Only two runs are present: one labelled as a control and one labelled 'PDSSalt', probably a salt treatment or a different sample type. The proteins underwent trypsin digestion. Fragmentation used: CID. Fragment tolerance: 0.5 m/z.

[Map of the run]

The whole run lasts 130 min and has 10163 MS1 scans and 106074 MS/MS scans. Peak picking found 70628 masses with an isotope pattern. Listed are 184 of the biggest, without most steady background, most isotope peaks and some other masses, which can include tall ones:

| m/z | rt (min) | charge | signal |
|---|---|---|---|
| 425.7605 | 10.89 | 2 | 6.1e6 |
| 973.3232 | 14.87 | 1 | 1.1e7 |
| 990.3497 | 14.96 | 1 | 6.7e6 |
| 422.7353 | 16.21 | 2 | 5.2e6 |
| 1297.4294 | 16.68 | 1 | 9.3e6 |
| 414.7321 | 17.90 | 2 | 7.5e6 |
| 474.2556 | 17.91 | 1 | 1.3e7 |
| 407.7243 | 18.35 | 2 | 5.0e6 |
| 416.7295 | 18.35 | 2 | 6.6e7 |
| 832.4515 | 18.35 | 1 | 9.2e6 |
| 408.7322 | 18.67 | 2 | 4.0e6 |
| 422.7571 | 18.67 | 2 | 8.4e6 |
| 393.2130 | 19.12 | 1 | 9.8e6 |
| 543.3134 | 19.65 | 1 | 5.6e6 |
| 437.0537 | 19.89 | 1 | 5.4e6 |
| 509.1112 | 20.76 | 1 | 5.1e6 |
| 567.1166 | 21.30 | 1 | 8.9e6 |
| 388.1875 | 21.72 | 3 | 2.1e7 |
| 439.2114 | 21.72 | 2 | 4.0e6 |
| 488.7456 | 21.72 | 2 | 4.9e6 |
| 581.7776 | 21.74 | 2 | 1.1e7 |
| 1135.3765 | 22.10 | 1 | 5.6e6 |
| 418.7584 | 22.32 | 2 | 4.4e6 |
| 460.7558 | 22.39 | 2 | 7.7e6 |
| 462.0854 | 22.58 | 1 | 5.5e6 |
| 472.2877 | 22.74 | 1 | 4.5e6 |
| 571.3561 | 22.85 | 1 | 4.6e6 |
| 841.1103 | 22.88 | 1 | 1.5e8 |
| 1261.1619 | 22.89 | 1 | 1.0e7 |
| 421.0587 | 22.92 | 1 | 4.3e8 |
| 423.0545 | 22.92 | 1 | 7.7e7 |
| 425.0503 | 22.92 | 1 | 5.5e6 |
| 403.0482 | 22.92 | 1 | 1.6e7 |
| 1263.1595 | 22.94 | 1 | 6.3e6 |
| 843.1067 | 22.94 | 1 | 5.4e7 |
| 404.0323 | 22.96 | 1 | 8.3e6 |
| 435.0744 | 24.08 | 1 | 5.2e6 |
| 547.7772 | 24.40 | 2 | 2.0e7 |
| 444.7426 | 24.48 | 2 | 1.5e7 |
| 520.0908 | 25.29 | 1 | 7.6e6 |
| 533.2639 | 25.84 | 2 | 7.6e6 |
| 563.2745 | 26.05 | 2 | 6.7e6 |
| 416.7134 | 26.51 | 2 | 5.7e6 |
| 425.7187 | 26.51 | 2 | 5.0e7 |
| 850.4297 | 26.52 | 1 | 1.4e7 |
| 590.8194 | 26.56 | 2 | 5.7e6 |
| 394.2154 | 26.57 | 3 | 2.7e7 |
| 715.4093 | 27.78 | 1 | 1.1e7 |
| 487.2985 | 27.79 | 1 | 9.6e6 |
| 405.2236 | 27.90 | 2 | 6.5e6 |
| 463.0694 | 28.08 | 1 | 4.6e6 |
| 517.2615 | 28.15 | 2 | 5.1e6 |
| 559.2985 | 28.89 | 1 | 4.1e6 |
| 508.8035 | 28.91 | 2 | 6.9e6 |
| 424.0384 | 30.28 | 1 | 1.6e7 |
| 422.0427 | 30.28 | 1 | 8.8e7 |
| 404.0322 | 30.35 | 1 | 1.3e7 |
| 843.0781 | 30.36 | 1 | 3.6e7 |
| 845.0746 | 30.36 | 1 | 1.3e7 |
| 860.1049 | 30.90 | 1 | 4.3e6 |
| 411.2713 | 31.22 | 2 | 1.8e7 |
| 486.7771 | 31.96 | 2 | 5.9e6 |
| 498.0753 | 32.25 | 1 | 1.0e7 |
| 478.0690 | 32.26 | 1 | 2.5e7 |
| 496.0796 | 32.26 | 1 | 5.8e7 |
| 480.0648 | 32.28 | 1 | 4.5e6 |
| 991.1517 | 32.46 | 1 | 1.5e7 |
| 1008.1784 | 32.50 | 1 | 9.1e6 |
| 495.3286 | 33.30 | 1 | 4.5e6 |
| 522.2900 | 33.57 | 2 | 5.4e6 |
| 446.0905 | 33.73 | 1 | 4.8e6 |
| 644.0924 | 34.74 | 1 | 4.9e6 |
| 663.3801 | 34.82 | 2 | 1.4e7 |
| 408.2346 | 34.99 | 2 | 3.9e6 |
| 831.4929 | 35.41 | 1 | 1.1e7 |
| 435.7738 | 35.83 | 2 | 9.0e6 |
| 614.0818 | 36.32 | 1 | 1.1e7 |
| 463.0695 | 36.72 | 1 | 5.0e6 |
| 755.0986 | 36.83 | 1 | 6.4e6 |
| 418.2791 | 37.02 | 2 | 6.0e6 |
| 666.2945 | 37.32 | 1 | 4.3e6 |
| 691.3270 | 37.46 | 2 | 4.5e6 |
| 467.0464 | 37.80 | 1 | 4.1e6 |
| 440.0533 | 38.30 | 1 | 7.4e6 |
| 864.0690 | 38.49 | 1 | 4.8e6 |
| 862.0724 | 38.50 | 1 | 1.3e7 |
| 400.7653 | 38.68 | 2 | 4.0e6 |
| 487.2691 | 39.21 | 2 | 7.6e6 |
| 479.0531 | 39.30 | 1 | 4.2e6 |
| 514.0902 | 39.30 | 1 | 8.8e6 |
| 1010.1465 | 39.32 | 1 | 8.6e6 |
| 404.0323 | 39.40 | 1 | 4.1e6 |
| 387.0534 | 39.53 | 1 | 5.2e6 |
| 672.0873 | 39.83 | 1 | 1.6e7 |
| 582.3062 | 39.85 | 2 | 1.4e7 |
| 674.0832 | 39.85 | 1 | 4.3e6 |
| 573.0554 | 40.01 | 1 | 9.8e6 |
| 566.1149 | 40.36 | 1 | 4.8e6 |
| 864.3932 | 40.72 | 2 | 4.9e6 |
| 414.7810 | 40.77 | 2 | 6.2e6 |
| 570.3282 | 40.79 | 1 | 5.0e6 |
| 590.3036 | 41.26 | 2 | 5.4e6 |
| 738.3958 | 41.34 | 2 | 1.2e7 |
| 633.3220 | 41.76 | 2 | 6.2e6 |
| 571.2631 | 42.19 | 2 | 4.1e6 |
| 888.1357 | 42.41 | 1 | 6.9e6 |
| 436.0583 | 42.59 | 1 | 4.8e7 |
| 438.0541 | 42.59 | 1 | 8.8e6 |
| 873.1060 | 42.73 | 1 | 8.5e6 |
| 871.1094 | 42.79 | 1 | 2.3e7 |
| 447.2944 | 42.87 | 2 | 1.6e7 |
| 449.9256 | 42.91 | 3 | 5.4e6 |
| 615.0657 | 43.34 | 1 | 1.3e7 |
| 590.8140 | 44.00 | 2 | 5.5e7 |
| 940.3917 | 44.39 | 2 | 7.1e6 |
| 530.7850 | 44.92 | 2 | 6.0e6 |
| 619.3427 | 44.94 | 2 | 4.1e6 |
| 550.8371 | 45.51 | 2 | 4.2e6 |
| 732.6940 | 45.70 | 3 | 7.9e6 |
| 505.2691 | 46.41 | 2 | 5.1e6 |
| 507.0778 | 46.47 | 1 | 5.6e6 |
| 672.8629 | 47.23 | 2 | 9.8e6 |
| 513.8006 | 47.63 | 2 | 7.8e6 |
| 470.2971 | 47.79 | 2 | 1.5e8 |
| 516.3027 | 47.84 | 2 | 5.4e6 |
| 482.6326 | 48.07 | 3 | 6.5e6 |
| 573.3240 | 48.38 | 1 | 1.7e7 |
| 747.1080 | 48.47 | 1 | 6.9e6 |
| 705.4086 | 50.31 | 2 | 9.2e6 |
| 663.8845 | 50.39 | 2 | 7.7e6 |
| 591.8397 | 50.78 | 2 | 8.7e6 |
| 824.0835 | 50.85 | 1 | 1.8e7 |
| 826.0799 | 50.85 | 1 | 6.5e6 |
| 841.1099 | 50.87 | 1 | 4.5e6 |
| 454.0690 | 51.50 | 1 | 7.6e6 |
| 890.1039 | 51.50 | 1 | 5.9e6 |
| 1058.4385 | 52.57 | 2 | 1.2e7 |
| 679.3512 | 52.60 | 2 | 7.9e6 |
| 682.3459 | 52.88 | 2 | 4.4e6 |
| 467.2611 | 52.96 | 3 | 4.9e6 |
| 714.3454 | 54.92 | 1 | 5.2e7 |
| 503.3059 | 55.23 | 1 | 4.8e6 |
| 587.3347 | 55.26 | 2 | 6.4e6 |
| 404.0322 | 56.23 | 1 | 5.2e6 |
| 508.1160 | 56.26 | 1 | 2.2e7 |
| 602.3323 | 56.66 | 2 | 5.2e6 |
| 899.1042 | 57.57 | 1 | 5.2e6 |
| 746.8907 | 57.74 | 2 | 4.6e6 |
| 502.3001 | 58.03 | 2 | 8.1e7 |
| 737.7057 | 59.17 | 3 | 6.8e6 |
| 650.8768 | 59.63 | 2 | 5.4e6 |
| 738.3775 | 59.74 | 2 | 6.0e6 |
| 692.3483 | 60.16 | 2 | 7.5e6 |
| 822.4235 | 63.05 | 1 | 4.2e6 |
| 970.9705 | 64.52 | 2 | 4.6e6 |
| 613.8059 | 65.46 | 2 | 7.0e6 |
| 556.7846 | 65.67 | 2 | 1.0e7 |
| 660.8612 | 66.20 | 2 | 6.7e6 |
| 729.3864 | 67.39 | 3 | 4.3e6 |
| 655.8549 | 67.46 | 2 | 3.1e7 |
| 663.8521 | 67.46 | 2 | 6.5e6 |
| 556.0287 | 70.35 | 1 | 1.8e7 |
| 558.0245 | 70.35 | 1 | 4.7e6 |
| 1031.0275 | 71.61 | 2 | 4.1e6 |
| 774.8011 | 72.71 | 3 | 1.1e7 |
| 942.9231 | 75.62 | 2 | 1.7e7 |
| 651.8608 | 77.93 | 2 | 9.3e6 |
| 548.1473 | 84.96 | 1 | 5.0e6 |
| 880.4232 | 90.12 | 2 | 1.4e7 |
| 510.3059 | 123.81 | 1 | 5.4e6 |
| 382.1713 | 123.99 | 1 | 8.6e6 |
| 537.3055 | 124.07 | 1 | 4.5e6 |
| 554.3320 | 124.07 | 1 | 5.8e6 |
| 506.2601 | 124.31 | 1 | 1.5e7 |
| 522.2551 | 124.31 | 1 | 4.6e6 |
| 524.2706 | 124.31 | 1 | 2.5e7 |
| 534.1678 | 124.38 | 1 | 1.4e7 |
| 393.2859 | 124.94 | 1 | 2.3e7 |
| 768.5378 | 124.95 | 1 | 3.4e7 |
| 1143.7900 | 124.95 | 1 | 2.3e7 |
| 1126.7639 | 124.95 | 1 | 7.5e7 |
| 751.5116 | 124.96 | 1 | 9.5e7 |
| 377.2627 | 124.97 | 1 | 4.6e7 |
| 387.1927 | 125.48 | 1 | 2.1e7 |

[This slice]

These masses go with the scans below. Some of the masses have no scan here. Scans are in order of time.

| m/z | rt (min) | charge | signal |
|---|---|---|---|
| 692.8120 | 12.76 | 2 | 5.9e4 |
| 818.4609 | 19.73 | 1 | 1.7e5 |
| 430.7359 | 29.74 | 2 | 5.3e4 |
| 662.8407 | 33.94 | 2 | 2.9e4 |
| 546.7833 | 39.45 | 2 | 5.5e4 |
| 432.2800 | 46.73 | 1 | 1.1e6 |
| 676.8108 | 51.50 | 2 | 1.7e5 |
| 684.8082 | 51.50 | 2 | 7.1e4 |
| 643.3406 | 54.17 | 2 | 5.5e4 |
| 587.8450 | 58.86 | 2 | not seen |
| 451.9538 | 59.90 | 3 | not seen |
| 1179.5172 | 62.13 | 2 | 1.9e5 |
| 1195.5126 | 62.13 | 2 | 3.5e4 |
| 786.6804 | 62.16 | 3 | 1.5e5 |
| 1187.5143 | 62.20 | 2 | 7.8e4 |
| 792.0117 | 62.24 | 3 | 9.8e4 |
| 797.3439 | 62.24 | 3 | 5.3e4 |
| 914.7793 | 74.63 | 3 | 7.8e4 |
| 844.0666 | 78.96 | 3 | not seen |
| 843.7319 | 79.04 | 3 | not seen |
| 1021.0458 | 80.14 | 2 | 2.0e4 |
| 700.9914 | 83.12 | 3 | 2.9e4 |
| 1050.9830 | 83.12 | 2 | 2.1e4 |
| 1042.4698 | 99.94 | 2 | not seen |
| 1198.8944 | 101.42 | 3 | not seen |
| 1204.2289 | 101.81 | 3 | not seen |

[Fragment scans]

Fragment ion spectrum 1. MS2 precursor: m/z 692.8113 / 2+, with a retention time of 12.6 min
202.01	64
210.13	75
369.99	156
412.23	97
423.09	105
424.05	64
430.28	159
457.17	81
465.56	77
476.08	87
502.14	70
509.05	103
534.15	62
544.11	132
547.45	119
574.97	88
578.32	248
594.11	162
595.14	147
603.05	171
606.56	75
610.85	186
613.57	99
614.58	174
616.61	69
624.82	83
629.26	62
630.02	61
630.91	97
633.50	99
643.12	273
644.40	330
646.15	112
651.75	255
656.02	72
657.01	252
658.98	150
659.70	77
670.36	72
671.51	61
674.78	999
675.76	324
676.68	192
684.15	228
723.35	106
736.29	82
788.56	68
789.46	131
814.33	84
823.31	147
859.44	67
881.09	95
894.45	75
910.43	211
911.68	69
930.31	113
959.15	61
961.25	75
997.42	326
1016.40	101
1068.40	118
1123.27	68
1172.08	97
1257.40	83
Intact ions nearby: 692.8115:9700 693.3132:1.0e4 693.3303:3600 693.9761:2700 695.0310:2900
Annotation: y6 at 578.32, y9 +SSA at 823.31, y9++ at 412.23, y10 +S at 910.43, y11 +S at 997.42, y12 +A at 1068.40, b11 at 894.45, b6-H2O at 457.17, a7 at 534.15, y8 or b9 at 736.29
Interpretation: SSAAASSSSASSAADK (0.99)

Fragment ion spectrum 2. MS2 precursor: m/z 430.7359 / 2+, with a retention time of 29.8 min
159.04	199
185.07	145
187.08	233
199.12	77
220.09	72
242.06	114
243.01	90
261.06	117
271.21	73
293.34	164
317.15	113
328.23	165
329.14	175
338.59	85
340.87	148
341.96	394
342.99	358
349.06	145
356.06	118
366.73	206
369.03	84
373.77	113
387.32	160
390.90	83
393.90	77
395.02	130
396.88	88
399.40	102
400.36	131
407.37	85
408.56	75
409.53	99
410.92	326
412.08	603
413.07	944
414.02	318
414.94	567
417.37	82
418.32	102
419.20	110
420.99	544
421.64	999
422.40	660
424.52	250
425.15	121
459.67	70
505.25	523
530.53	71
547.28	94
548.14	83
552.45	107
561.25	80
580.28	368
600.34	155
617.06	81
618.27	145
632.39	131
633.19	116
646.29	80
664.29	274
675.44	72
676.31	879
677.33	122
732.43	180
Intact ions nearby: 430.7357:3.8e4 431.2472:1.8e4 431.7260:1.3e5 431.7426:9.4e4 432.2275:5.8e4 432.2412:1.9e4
Annotation: y3 +GGK at 261.06, y5 +ML at 505.25, y6 +I at 618.27, y7 +N at 732.43, y7++ at 366.73, b4 at 356.06, b6 +ML at 600.34, y2-NH3 at 187.08, p-H2O++ at 421.64
Interpretation: GANIMLGGK (0.65); anything else (0.35)

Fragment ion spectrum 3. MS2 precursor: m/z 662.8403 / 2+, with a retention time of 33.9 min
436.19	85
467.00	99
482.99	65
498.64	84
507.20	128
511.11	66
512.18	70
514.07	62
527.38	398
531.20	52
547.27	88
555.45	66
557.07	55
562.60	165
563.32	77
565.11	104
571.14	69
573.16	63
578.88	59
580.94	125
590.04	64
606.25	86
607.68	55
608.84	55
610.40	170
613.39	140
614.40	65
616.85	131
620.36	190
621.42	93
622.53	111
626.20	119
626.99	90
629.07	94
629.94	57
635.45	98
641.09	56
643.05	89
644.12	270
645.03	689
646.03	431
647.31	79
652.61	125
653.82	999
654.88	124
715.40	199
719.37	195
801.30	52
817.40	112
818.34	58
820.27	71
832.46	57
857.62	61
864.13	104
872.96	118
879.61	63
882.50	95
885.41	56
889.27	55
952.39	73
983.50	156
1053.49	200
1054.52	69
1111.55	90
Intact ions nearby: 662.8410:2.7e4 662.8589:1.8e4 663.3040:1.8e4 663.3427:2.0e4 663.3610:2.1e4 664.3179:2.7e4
Annotation: y5 at 573.16, y6 +A at 644.12, y7 +A at 715.40, y9 +AV at 885.41, y11 +PA at 1053.49, y11++ at 527.38, b6 at 511.11, b7 +V at 610.40, b11 at 952.39, y6-H2O at 626.20, p-H2O++ at 653.82, y11 isotope at 1054.52
Interpretation: AEAPAAVAAAEEPK (0.99)

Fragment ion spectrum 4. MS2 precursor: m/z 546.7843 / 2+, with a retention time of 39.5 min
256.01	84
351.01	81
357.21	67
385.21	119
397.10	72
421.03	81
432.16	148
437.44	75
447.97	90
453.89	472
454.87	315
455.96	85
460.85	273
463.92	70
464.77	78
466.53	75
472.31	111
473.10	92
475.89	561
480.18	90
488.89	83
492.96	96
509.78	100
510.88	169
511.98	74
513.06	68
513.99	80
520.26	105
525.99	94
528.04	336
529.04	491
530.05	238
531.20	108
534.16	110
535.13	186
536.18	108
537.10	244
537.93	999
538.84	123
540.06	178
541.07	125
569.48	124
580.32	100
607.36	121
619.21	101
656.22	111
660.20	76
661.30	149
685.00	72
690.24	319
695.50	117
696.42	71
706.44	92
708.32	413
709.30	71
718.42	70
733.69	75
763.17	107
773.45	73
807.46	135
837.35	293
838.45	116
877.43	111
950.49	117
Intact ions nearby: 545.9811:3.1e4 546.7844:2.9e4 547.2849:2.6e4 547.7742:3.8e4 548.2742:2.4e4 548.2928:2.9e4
Annotation: y5 at 607.36, y6 +T at 708.32, y7 +E at 837.35, y8 +I at 950.49, y8++ at 475.89, b3 +AAI at 256.01, b4 +E at 385.21, a4 at 357.21, p-H2O++ at 537.93, y6 isotope at 709.30, y7 isotope at 838.45
Interpretation: AAIETMDITK (0.99)

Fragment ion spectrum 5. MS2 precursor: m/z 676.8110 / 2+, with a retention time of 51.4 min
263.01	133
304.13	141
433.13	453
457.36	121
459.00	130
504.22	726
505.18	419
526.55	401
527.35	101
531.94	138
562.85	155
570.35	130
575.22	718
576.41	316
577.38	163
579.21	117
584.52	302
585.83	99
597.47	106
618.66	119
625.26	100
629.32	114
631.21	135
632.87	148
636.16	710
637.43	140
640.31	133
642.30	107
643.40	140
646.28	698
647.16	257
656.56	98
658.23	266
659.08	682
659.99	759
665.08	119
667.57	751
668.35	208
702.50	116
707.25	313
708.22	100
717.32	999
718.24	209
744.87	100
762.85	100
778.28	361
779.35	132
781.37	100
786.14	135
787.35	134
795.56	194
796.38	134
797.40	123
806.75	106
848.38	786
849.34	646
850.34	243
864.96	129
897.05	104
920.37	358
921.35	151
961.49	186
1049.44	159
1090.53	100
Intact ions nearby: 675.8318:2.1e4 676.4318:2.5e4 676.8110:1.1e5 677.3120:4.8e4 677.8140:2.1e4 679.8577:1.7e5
Annotation: y2 +ER at 304.13, y3 +E at 433.13, y4 +A at 504.22, y5 +A at 575.22, y6 +A at 646.28, y7 +A at 717.32, y8 +M at 848.38, y9 +L at 961.49, y10 +E at 1090.53, b2 +FD at 263.01, b5 +ELM at 636.16, b6 +A at 707.25, b7 +A at 778.28, b9 +AA at 920.37, b10 +E at 1049.44, p-H2O++ at 667.57, y5 isotope at 576.41, y6 isotope at 647.16, b6 isotope at 708.22, y7 isotope at 718.24, b7 isotope at 779.35, b9 isotope at 921.35
Interpretation: FDELMAAAAEER (0.99)

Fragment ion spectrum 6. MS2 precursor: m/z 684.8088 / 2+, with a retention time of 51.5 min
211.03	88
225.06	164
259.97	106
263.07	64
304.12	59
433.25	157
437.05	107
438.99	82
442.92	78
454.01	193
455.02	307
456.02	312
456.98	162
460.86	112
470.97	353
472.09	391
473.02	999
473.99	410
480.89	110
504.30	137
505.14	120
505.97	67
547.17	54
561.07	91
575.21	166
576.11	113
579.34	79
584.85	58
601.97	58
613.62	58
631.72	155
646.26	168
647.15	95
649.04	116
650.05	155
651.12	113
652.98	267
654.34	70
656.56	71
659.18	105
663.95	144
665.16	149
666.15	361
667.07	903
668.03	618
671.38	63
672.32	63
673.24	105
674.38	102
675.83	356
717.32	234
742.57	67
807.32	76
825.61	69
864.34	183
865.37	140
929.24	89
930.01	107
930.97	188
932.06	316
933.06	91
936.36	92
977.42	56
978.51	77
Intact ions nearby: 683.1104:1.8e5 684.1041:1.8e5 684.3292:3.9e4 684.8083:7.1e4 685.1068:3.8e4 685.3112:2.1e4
Relative to scan 5, this peptide measures about 16.00 Da heavier. The peaks in common include scan 5's b2, y2, y3, y4, y5, y6 and y7. Moved by the same mass: that scan's b9 to 936.36, y8 to 864.34, y9 to 977.42.
Annotation: y2 +ER at 304.12, y3 +E at 433.25, y4 +A at 504.30, y5 +A at 575.21, y6 +A at 646.26, y7 +A at 717.32, y8 +M[+15.9949] at 864.34, y9 +L at 977.42, b2 +FD at 263.07, b4 +EL at 505.14, b9 at 936.36, p-H2O++ at 675.83
Interpretation: FDELM[+15.9949]AAAAEER (0.90)

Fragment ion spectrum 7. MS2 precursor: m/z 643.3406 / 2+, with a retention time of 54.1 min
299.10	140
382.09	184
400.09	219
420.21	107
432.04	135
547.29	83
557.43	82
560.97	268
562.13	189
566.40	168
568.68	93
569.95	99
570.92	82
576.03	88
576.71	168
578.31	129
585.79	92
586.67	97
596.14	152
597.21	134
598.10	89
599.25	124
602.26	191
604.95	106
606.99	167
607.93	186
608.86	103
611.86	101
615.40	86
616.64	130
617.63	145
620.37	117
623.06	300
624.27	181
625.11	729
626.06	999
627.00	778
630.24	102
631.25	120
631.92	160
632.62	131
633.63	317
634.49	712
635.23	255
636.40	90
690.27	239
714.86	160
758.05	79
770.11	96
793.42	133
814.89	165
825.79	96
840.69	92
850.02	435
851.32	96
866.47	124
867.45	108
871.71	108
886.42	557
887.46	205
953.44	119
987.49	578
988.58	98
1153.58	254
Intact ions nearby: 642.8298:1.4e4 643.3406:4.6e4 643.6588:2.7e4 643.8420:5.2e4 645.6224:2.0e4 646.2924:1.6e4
Annotation: y4 at 420.21, y8 at 690.27, y10 +PV at 886.42, y11 +T at 987.49, b4 at 299.10, b5 +T at 400.09, b11 at 866.47, b12 +S at 953.44, b14 +SL at 1153.58, b5-H2O at 382.09, b7-H2O at 578.31, p-H2O++ at 634.49, y10 isotope at 887.46, y11 isotope at 988.58
Interpretation: GGLATPVGGGVSSLN (0.99)

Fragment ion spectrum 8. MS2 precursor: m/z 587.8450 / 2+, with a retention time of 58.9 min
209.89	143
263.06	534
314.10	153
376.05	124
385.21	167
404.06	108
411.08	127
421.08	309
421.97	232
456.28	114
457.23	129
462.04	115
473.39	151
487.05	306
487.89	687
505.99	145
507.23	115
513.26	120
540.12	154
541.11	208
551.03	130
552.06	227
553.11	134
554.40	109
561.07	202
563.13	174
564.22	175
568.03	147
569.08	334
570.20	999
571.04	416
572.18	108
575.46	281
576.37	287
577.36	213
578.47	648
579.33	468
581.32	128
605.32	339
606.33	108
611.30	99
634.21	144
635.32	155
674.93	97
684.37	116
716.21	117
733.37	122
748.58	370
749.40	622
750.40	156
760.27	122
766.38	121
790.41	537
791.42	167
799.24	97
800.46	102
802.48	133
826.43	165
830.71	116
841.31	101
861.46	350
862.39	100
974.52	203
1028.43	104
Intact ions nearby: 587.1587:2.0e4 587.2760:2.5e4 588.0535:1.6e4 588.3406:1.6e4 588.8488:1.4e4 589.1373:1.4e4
Annotation: y5 at 605.32, y6 +Q at 733.37, y7 +G at 790.41, y8 +A at 861.46, y9 +L at 974.52, y9++ at 487.89, b3 +SLL at 314.10, b4 +A at 385.21, b6 +GQ at 570.20, p-H2O++ at 578.47, b6 isotope at 571.04, y5 isotope at 606.33, y7 isotope at 791.42, y8 isotope at 862.39
Interpretation: SLLAGQPFTLK (0.99)

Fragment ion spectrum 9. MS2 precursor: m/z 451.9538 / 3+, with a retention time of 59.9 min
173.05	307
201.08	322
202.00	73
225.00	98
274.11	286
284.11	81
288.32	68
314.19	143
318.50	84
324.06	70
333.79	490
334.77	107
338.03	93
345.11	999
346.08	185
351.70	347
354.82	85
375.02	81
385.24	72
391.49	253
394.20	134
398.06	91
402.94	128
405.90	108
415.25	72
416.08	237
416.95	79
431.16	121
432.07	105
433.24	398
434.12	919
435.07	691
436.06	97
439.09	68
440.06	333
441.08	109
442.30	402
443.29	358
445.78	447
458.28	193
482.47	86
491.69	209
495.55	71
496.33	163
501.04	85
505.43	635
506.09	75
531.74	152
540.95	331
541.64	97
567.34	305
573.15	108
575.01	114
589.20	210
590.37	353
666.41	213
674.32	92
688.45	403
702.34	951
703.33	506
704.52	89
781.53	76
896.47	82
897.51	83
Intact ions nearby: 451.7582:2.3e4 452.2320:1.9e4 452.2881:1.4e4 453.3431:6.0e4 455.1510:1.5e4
Annotation: y2 +VR at 274.11, y3 +A at 345.11, y3++ at 173.05, y4 +L at 458.28, y5 +D at 573.15, y7++ +VD at 394.20, b5 at 567.34, b5++ at 284.11, b6 +V at 666.41, b6++ at 333.79, b7 +D at 781.53, b7++ at 391.49, b8 +D at 896.47, b9++ +L at 505.43, b10++ +A at 540.95, b11++ +V at 590.37, y7-H2O++ at 385.24, b9-H2O++ at 496.33, b10-H2O++ at 531.74
Interpretation: KLLVLVDDLAVR (0.99)

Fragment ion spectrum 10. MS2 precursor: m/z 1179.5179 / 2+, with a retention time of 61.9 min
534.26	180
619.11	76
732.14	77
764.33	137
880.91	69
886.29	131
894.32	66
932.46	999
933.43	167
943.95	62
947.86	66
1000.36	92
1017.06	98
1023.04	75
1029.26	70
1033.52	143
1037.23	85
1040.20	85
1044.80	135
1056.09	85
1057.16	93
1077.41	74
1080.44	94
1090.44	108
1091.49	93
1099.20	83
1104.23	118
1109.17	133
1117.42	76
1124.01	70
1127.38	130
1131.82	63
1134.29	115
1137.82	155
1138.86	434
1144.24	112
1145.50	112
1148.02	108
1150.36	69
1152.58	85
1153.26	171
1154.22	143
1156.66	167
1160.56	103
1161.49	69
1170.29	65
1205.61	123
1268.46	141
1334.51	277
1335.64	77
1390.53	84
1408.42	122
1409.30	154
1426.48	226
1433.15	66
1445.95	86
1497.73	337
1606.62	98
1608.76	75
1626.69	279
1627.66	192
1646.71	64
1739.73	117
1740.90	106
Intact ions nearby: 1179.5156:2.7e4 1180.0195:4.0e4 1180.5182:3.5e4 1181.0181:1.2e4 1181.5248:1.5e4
Annotation: y5 at 534.26, y7 +TE at 764.33, y9 +PA at 932.46, y10 +T at 1033.52, y11 +G at 1090.44, y12 +D at 1205.61, y13 +E at 1334.51, y14 +Y at 1497.73, y15 +E at 1626.69, y16 +I at 1739.73, b6 at 619.11, b11 at 1268.46, b13 +GT at 1426.48, y15-H2O at 1608.76, y9 isotope at 933.43, y11 isotope at 1091.49, y13 isotope at 1335.64, y15 isotope at 1627.66, y16 isotope at 1740.90
Interpretation: MLMDGAIEYEDGTPATEAQMGK (0.99)

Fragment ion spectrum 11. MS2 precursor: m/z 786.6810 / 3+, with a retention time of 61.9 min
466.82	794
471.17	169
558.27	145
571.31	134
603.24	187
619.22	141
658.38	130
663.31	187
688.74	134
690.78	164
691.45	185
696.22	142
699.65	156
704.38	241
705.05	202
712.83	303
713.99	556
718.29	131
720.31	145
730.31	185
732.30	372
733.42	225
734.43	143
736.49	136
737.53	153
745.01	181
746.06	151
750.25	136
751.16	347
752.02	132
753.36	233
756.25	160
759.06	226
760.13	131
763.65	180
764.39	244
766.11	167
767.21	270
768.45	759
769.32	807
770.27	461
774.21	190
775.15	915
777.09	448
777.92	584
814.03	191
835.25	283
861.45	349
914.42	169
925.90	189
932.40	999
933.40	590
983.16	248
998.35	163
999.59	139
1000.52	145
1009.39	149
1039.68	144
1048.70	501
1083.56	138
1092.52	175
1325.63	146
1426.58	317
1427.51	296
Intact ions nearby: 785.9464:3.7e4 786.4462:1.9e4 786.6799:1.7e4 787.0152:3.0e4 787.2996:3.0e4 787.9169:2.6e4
Same neutral mass as scan 10, at another charge and at about the same time. Shared peaks include that scan's b6, b13, y7 and y9.
Annotation: y6 at 663.31, y7 +T at 764.39, y8 +A at 835.25, y9 +P at 932.40, y9++ at 466.82, y12++ +DGT at 603.24, y15++ +EYE at 814.03, b6 at 619.22, b7 +I at 732.30, b8 +E at 861.45, b12 at 1325.63, b13 +T at 1426.58, b13++ at 713.99, y9-H2O at 914.42, b14-H2O++ at 753.36, b7 isotope at 733.42, y9 isotope at 933.40, b13 isotope at 1427.51
Interpretation: MLMDGAIEYEDGTPATEAQMGK (0.90)

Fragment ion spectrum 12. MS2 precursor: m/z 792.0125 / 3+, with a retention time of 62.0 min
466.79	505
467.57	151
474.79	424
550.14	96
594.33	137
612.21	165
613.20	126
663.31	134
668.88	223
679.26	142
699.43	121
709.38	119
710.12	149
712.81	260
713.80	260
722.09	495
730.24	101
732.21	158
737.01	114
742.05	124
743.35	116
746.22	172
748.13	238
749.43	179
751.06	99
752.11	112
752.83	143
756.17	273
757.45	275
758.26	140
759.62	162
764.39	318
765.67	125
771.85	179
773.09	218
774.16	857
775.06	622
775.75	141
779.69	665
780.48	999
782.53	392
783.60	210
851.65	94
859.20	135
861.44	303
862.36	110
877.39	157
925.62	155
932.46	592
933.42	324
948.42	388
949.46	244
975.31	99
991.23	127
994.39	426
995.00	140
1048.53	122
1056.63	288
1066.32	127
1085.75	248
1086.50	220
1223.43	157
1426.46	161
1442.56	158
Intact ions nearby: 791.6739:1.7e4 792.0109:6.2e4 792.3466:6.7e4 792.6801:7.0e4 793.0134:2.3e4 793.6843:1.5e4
Annotation: y5 at 550.14, y6 +E at 679.26, y7 +T at 780.48, y9++ +PA at 474.79, y14++ at 757.45, b7 at 732.21, b8 +E at 861.44, b12++ at 663.31, b13 +T at 1426.46, y9 or b18++ at 948.42, b8 isotope at 862.36
Interpretation: MLMDGAIEYEDGTPATEAQM[+15.9949]GK (0.40); MLM[+15.9949]DGAIEYEDGTPATEAQMGK (0.25); M[+15.9949]LMDGAIEYEDGTPATEAQMGK (0.25)
Too few site-determining ions to place the modification firmly.

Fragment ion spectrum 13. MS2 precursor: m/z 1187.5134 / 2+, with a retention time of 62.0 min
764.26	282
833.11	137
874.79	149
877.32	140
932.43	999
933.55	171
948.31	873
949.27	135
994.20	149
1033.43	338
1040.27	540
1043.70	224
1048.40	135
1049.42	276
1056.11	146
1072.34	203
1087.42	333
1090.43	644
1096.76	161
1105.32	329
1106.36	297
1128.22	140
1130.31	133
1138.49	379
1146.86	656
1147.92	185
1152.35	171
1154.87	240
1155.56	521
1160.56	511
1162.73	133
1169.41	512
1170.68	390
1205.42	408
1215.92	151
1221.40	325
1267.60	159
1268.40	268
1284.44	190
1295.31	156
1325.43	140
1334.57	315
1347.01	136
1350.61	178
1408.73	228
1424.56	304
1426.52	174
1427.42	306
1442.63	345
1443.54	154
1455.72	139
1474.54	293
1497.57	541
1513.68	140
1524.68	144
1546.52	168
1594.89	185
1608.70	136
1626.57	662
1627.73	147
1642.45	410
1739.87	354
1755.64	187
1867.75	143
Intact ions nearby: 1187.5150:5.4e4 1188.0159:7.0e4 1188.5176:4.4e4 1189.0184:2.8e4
Annotation: y7 at 764.26, y9 +PA at 932.43, y10 +T at 1033.43, y11 +G at 1090.43, y12 +D at 1205.42, y13 +E at 1334.57, y14 +Y at 1497.57, y15 +E at 1626.57, y16 +I at 1739.87, y18 +GA at 1867.75, b8 at 877.32, b9 +Y at 1040.27, b10 +E at 1169.41, b11 +D at 1284.44, b13 +GT at 1442.63, y11-H2O at 1072.34, y15-H2O at 1608.70, b13-H2O at 1424.56, y9 isotope at 933.55, b13 isotope at 1443.54, y15 isotope at 1627.73
Interpretation: MLM[+15.9949]DGAIEYEDGTPATEAQMGK (0.45); M[+15.9949]LMDGAIEYEDGTPATEAQMGK (0.40)
Too few site-determining ions to place the modification firmly.

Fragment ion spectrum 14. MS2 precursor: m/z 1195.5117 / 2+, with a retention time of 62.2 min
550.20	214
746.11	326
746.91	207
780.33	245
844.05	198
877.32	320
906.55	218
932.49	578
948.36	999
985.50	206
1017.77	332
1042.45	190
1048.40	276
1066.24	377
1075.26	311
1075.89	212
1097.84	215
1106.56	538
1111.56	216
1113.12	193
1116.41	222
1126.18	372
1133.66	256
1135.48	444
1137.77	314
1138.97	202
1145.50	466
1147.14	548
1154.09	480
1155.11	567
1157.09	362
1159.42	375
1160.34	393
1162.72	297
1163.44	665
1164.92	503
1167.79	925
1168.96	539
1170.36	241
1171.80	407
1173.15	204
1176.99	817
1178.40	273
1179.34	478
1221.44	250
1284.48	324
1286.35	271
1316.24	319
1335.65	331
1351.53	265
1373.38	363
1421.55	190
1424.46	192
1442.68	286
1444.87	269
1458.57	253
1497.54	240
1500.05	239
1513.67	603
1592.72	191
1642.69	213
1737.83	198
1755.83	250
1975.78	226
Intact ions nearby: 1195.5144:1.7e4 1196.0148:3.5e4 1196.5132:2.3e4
Annotation: y5 at 550.20, y7 +TE at 780.33, y9 +PA at 948.36, y11 +GT at 1106.56, y12 +D at 1221.44, y14 +YE at 1513.67, y15 +E at 1642.69, y16 +I at 1755.83, b8 at 877.32, b11 +YED at 1284.48, b13 +GT at 1442.68, y16-H2O at 1737.83, y21-H2O++ at 1113.12, b13-H2O at 1424.46, b15-H2O at 1592.72
Interpretation: M[+15.9949]LMDGAIEYEDGTPATEAQM[+15.9949]GK (0.50); MLM[+15.9949]DGAIEYEDGTPATEAQM[+15.9949]GK (0.40)
Too few site-determining ions to place the modification firmly.

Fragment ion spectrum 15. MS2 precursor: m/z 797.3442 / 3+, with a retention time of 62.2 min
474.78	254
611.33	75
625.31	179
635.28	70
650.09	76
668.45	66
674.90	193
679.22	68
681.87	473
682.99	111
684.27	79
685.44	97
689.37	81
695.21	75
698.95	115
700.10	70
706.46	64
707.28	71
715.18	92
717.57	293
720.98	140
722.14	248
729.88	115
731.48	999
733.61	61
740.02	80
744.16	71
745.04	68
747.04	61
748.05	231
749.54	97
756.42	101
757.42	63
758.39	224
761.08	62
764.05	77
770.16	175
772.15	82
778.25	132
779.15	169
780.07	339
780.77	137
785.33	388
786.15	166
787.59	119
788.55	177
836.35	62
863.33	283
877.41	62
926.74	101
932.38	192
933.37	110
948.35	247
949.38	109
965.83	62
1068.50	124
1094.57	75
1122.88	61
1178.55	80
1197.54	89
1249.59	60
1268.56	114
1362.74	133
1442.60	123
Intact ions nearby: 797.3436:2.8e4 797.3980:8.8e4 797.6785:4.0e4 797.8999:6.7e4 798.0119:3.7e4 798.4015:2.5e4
Annotation: y6 at 679.22, y7 +T at 780.07, y9 +PA at 948.35, y9++ at 474.78, y12++ +DGT at 611.33, b6 at 635.28, b8 +IE at 877.41, b13 at 1442.60, b13++ at 722.14, b14++ +P at 770.16, y9 isotope at 949.38
Interpretation: MLM[+15.9949]DGAIEYEDGTPATEAQM[+15.9949]GK (0.50); M[+15.9949]LMDGAIEYEDGTPATEAQM[+15.9949]GK (0.40)
Too few site-determining ions to place the modification firmly.

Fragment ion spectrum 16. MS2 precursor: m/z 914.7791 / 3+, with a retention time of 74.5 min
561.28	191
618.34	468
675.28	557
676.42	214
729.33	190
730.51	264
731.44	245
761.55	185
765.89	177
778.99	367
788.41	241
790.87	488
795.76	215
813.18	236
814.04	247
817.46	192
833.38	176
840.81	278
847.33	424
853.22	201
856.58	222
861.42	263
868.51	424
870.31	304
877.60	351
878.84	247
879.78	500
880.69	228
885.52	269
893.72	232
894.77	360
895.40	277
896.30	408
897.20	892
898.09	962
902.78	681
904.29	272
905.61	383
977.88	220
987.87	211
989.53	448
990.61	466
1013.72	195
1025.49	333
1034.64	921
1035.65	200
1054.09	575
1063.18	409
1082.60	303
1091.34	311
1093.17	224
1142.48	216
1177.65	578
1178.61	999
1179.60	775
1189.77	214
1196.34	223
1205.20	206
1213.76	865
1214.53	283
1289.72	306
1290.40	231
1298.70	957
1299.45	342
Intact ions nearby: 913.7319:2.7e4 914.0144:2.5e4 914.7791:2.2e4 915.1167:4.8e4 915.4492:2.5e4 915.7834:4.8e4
Annotation: y5 at 561.28, y6 +G at 618.34, y7 +G at 675.28, y8 +L at 788.41, y10 +SN at 989.53, y12 +TV at 1189.77, y17++ at 840.81, y21++ at 1093.17, b16++ at 877.60, b18++ +SN at 977.88, b19++ +L at 1034.64, b20++ +G at 1063.18, b21++ +G at 1091.34, b25++ at 1298.70, y9-NH3 at 885.52, y23++ or b23++ at 1213.76, y7 isotope at 676.42
Interpretation: DNSLKPEDYEGGTFTVSNLGGPFGIK (0.90)

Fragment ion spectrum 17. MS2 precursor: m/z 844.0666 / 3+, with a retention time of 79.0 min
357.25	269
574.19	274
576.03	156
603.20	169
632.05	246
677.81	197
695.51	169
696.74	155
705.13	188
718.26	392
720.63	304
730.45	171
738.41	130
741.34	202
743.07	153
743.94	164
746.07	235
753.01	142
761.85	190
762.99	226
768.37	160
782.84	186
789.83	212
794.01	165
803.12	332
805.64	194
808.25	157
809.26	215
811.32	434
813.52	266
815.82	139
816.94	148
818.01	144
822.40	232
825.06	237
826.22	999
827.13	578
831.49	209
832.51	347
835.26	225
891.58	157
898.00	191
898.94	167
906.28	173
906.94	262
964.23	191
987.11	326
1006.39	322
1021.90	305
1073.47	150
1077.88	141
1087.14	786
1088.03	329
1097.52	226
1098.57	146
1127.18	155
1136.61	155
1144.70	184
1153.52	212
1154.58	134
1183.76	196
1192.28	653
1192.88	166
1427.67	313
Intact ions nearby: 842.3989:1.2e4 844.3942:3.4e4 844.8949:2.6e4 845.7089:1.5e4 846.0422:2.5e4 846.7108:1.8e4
Annotation: y3 +PIK at 357.25, y5 +DM at 603.20, y6 +D at 718.26, y7 +L at 831.49, y15++ at 809.26, b13 at 1427.67, b17++ at 906.28, b18++ +D at 964.23, b19++ +D at 1021.90, b20++ +M at 1087.14, b22++ +PI at 1192.28
Interpretation: HLNVFDEGDVETAAEALDDMPIK at M+1 (0.30); anything else (0.70)

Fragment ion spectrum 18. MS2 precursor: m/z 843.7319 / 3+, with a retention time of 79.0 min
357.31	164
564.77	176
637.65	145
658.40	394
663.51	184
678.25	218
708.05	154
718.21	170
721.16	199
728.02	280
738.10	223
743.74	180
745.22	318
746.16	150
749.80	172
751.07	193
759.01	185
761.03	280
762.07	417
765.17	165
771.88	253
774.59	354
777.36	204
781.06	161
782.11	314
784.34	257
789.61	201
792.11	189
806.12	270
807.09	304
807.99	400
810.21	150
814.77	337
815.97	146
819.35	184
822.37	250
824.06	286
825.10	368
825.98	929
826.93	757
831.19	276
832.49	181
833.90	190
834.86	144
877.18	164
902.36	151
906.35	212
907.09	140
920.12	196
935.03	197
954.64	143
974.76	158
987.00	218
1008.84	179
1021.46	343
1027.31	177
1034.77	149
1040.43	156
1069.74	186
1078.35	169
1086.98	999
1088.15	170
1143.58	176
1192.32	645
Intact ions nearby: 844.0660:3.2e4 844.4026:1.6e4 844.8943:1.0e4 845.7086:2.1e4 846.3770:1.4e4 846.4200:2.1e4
Annotation: y3 +PIK at 357.31, y6 +DDM at 718.21, b9 at 1027.31, b14++ at 749.80, b15++ +E at 814.77, b17++ +AL at 906.35, b19++ +DD at 1021.46, b20++ +M at 1086.98, b22++ +PI at 1192.32, y8 or y17++ at 902.36
Interpretation: HLNVFDEGDVETAAEALDDMPIK (0.90)

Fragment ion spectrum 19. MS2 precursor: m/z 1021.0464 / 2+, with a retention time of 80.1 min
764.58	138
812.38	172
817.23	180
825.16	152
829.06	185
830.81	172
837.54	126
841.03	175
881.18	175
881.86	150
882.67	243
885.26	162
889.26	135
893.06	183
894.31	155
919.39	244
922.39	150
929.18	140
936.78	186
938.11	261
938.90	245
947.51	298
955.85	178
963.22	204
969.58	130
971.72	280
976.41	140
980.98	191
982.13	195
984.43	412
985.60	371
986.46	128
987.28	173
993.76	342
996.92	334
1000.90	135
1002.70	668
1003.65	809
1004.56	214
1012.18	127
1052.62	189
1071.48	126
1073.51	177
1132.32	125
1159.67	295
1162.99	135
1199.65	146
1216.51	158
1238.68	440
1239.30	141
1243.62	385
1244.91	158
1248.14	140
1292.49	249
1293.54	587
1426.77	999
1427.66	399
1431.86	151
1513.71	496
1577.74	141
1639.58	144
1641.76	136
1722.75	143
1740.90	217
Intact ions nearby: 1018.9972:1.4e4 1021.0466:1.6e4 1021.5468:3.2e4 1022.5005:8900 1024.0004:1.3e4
Annotation: y11 at 1159.67, y12 +G at 1216.51, y14 +PL at 1426.77, y15 +S at 1513.71, b17 at 1740.90, b12 or y12-NH3 at 1199.65, p-H2O++ at 1012.18, y14 isotope at 1427.66
Interpretation: GLDEISPLGPGYILDVTPGK (0.90)

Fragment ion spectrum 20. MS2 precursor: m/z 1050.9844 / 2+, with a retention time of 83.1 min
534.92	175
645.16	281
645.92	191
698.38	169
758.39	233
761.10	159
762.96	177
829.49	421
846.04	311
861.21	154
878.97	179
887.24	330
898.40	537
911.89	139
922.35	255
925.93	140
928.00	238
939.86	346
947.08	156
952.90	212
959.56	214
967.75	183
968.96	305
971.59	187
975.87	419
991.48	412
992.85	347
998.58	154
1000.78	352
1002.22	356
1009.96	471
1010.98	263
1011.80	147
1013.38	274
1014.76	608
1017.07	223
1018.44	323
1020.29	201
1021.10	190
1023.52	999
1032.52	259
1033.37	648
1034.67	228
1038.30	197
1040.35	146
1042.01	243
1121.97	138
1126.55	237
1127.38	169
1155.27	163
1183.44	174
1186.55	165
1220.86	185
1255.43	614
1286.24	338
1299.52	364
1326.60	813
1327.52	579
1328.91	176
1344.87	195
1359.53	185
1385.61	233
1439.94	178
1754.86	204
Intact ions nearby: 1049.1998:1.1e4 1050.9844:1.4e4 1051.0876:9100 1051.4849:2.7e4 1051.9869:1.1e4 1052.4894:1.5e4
Annotation: y6 at 698.38, y8 +SL at 898.40, y9 +D at 1013.38, y10 +L at 1126.55, y11 +E at 1255.43, y12 +A at 1326.60, y16 at 1754.86, b6-NH3 at 645.16, b7-NH3 at 758.39, b11-NH3 at 1186.55, b13-H2O at 1385.61, p-H2O++ at 1042.01, y10 isotope at 1127.38, y12 isotope at 1327.52
Interpretation: QAFDEAIAELDSLGEDSYK (0.90)

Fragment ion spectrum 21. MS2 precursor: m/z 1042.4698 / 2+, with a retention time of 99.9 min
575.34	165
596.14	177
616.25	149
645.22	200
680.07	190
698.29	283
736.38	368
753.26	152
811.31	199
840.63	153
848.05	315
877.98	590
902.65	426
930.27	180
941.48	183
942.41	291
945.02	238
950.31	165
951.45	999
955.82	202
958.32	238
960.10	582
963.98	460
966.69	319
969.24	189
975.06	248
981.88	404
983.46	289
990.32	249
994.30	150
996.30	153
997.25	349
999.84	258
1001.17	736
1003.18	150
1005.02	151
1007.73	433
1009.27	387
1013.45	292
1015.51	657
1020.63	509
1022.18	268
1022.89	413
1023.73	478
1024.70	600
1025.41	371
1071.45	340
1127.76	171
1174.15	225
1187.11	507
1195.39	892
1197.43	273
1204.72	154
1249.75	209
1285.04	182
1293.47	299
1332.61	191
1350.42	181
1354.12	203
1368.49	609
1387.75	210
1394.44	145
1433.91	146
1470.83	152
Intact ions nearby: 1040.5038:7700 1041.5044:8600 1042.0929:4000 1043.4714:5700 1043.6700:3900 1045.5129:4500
Annotation: y6 at 698.29, y9 +DSL at 1013.45, y16++ at 877.98, y17++ +F at 951.45, b6 at 645.22, b9 +IAE at 958.32, b10 +L at 1071.45, b9-NH3 at 941.48, y7 or b8-H2O at 811.31
Interpretation: [-17.0265]-QAFDEAIAELDSLGEDSYK (0.90)

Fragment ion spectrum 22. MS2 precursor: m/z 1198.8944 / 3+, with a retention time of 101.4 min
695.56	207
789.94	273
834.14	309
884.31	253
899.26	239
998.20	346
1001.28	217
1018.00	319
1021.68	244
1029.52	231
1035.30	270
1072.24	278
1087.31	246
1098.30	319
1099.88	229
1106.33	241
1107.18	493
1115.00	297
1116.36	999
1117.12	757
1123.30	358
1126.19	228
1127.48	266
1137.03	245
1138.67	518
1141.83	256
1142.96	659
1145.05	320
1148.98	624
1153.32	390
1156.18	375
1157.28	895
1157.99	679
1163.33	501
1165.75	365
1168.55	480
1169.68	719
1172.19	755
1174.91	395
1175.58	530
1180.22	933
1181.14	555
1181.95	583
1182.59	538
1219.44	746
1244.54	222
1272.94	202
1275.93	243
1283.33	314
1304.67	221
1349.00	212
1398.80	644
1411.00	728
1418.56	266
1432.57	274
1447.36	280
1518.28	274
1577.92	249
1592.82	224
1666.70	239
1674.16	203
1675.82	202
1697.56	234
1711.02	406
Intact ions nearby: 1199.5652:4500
Annotation: y10 at 1106.33, y11 +L at 1219.44, y13++ +AV at 695.56, y15 +YN at 1666.70, y15++ at 834.14, y22++ at 1283.33, y24++ +TE at 1398.80, b10 at 1175.58, b19++ at 1138.67, b21++ +VL at 1244.54, y20-H2O++ at 1137.03, b12-H2O at 1432.57
Interpretation: SEILQNLTEFQFSC[+57.0215]VMYNAVLENAC[+57.0215]SELGAR at M+1 (0.85); anything else (0.15)

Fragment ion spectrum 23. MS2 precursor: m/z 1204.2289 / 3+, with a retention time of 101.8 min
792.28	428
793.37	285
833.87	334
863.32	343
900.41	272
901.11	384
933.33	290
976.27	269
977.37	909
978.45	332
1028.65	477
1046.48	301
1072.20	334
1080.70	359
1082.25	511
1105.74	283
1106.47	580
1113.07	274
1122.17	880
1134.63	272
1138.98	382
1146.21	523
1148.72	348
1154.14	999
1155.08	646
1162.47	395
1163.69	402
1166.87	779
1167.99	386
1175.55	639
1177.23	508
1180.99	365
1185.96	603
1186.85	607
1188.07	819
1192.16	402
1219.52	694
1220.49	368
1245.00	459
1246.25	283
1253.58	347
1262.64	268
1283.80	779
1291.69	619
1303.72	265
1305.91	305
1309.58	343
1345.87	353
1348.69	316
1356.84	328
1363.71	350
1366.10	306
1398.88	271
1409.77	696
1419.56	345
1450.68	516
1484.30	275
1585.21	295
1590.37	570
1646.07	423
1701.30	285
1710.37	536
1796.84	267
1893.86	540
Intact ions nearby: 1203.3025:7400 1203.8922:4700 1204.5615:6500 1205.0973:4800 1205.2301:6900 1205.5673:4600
Annotation: y7 at 792.28, y8 +A at 863.32, y9 +N at 977.37, y10 +E at 1106.47, y11 +L at 1219.52, y15++ at 833.87, y19++ at 1080.70, y20++ +F at 1154.14, y22++ +FQ at 1291.69, b10 at 1175.55, b11 +Q at 1303.72, b12 +F at 1450.68, b15 +SC[+57.0215]V at 1796.84, b24++ at 1409.77, y7 isotope at 793.37, y9 isotope at 978.45, y11 isotope at 1220.49
Interpretation: SEILQNLTEFQFSC[+57.0215]VM[+15.9949]YNAVLENAC[+57.0215]SELGAR at M+1 (0.90)

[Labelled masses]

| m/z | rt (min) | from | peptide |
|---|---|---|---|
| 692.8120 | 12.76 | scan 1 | SSAAASSSSASSAADK |
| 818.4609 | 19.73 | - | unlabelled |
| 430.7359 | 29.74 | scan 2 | GANIMLGGK (uncertain) |
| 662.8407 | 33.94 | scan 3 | AEAPAAVAAAEEPK |
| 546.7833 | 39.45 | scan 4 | AAIETMDITK |
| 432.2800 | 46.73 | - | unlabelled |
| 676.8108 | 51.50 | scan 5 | FDELMAAAAEER |
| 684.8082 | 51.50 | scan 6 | FDELM[+15.9949]AAAAEER |
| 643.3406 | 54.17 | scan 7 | GGLATPVGGGVSSLN |
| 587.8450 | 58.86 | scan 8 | SLLAGQPFTLK |
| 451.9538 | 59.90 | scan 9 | KLLVLVDDLAVR |
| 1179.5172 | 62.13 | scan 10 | MLMDGAIEYEDGTPATEAQMGK |
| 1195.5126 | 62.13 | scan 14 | M[+15.9949]LMDGAIEYEDGTPATEAQM[+15.9949]GK (site uncertain) |
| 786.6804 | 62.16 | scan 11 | MLMDGAIEYEDGTPATEAQMGK |
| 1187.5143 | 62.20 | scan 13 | MLM[+15.9949]DGAIEYEDGTPATEAQMGK (site uncertain) |
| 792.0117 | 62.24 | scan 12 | MLMDGAIEYEDGTPATEAQM[+15.9949]GK (site uncertain) |
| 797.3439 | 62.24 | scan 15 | MLM[+15.9949]DGAIEYEDGTPATEAQM[+15.9949]GK (site uncertain) |
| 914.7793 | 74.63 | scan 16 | DNSLKPEDYEGGTFTVSNLGGPFGIK |
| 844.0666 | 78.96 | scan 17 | HLNVFDEGDVETAAEALDDMPIK at M+1 (only a guess) |
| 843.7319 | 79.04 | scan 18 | HLNVFDEGDVETAAEALDDMPIK |
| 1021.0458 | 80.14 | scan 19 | GLDEISPLGPGYILDVTPGK |
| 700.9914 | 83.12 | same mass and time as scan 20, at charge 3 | QAFDEAIAELDSLGEDSYK |
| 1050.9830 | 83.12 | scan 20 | QAFDEAIAELDSLGEDSYK |
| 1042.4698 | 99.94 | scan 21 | [-17.0265]-QAFDEAIAELDSLGEDSYK |
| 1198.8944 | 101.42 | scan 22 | SEILQNLTEFQFSC[+57.0215]VMYNAVLENAC[+57.0215]SELGAR at M+1 |
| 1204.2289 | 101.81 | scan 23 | SEILQNLTEFQFSC[+57.0215]VM[+15.9949]YNAVLENAC[+57.0215]SELGAR at M+1 |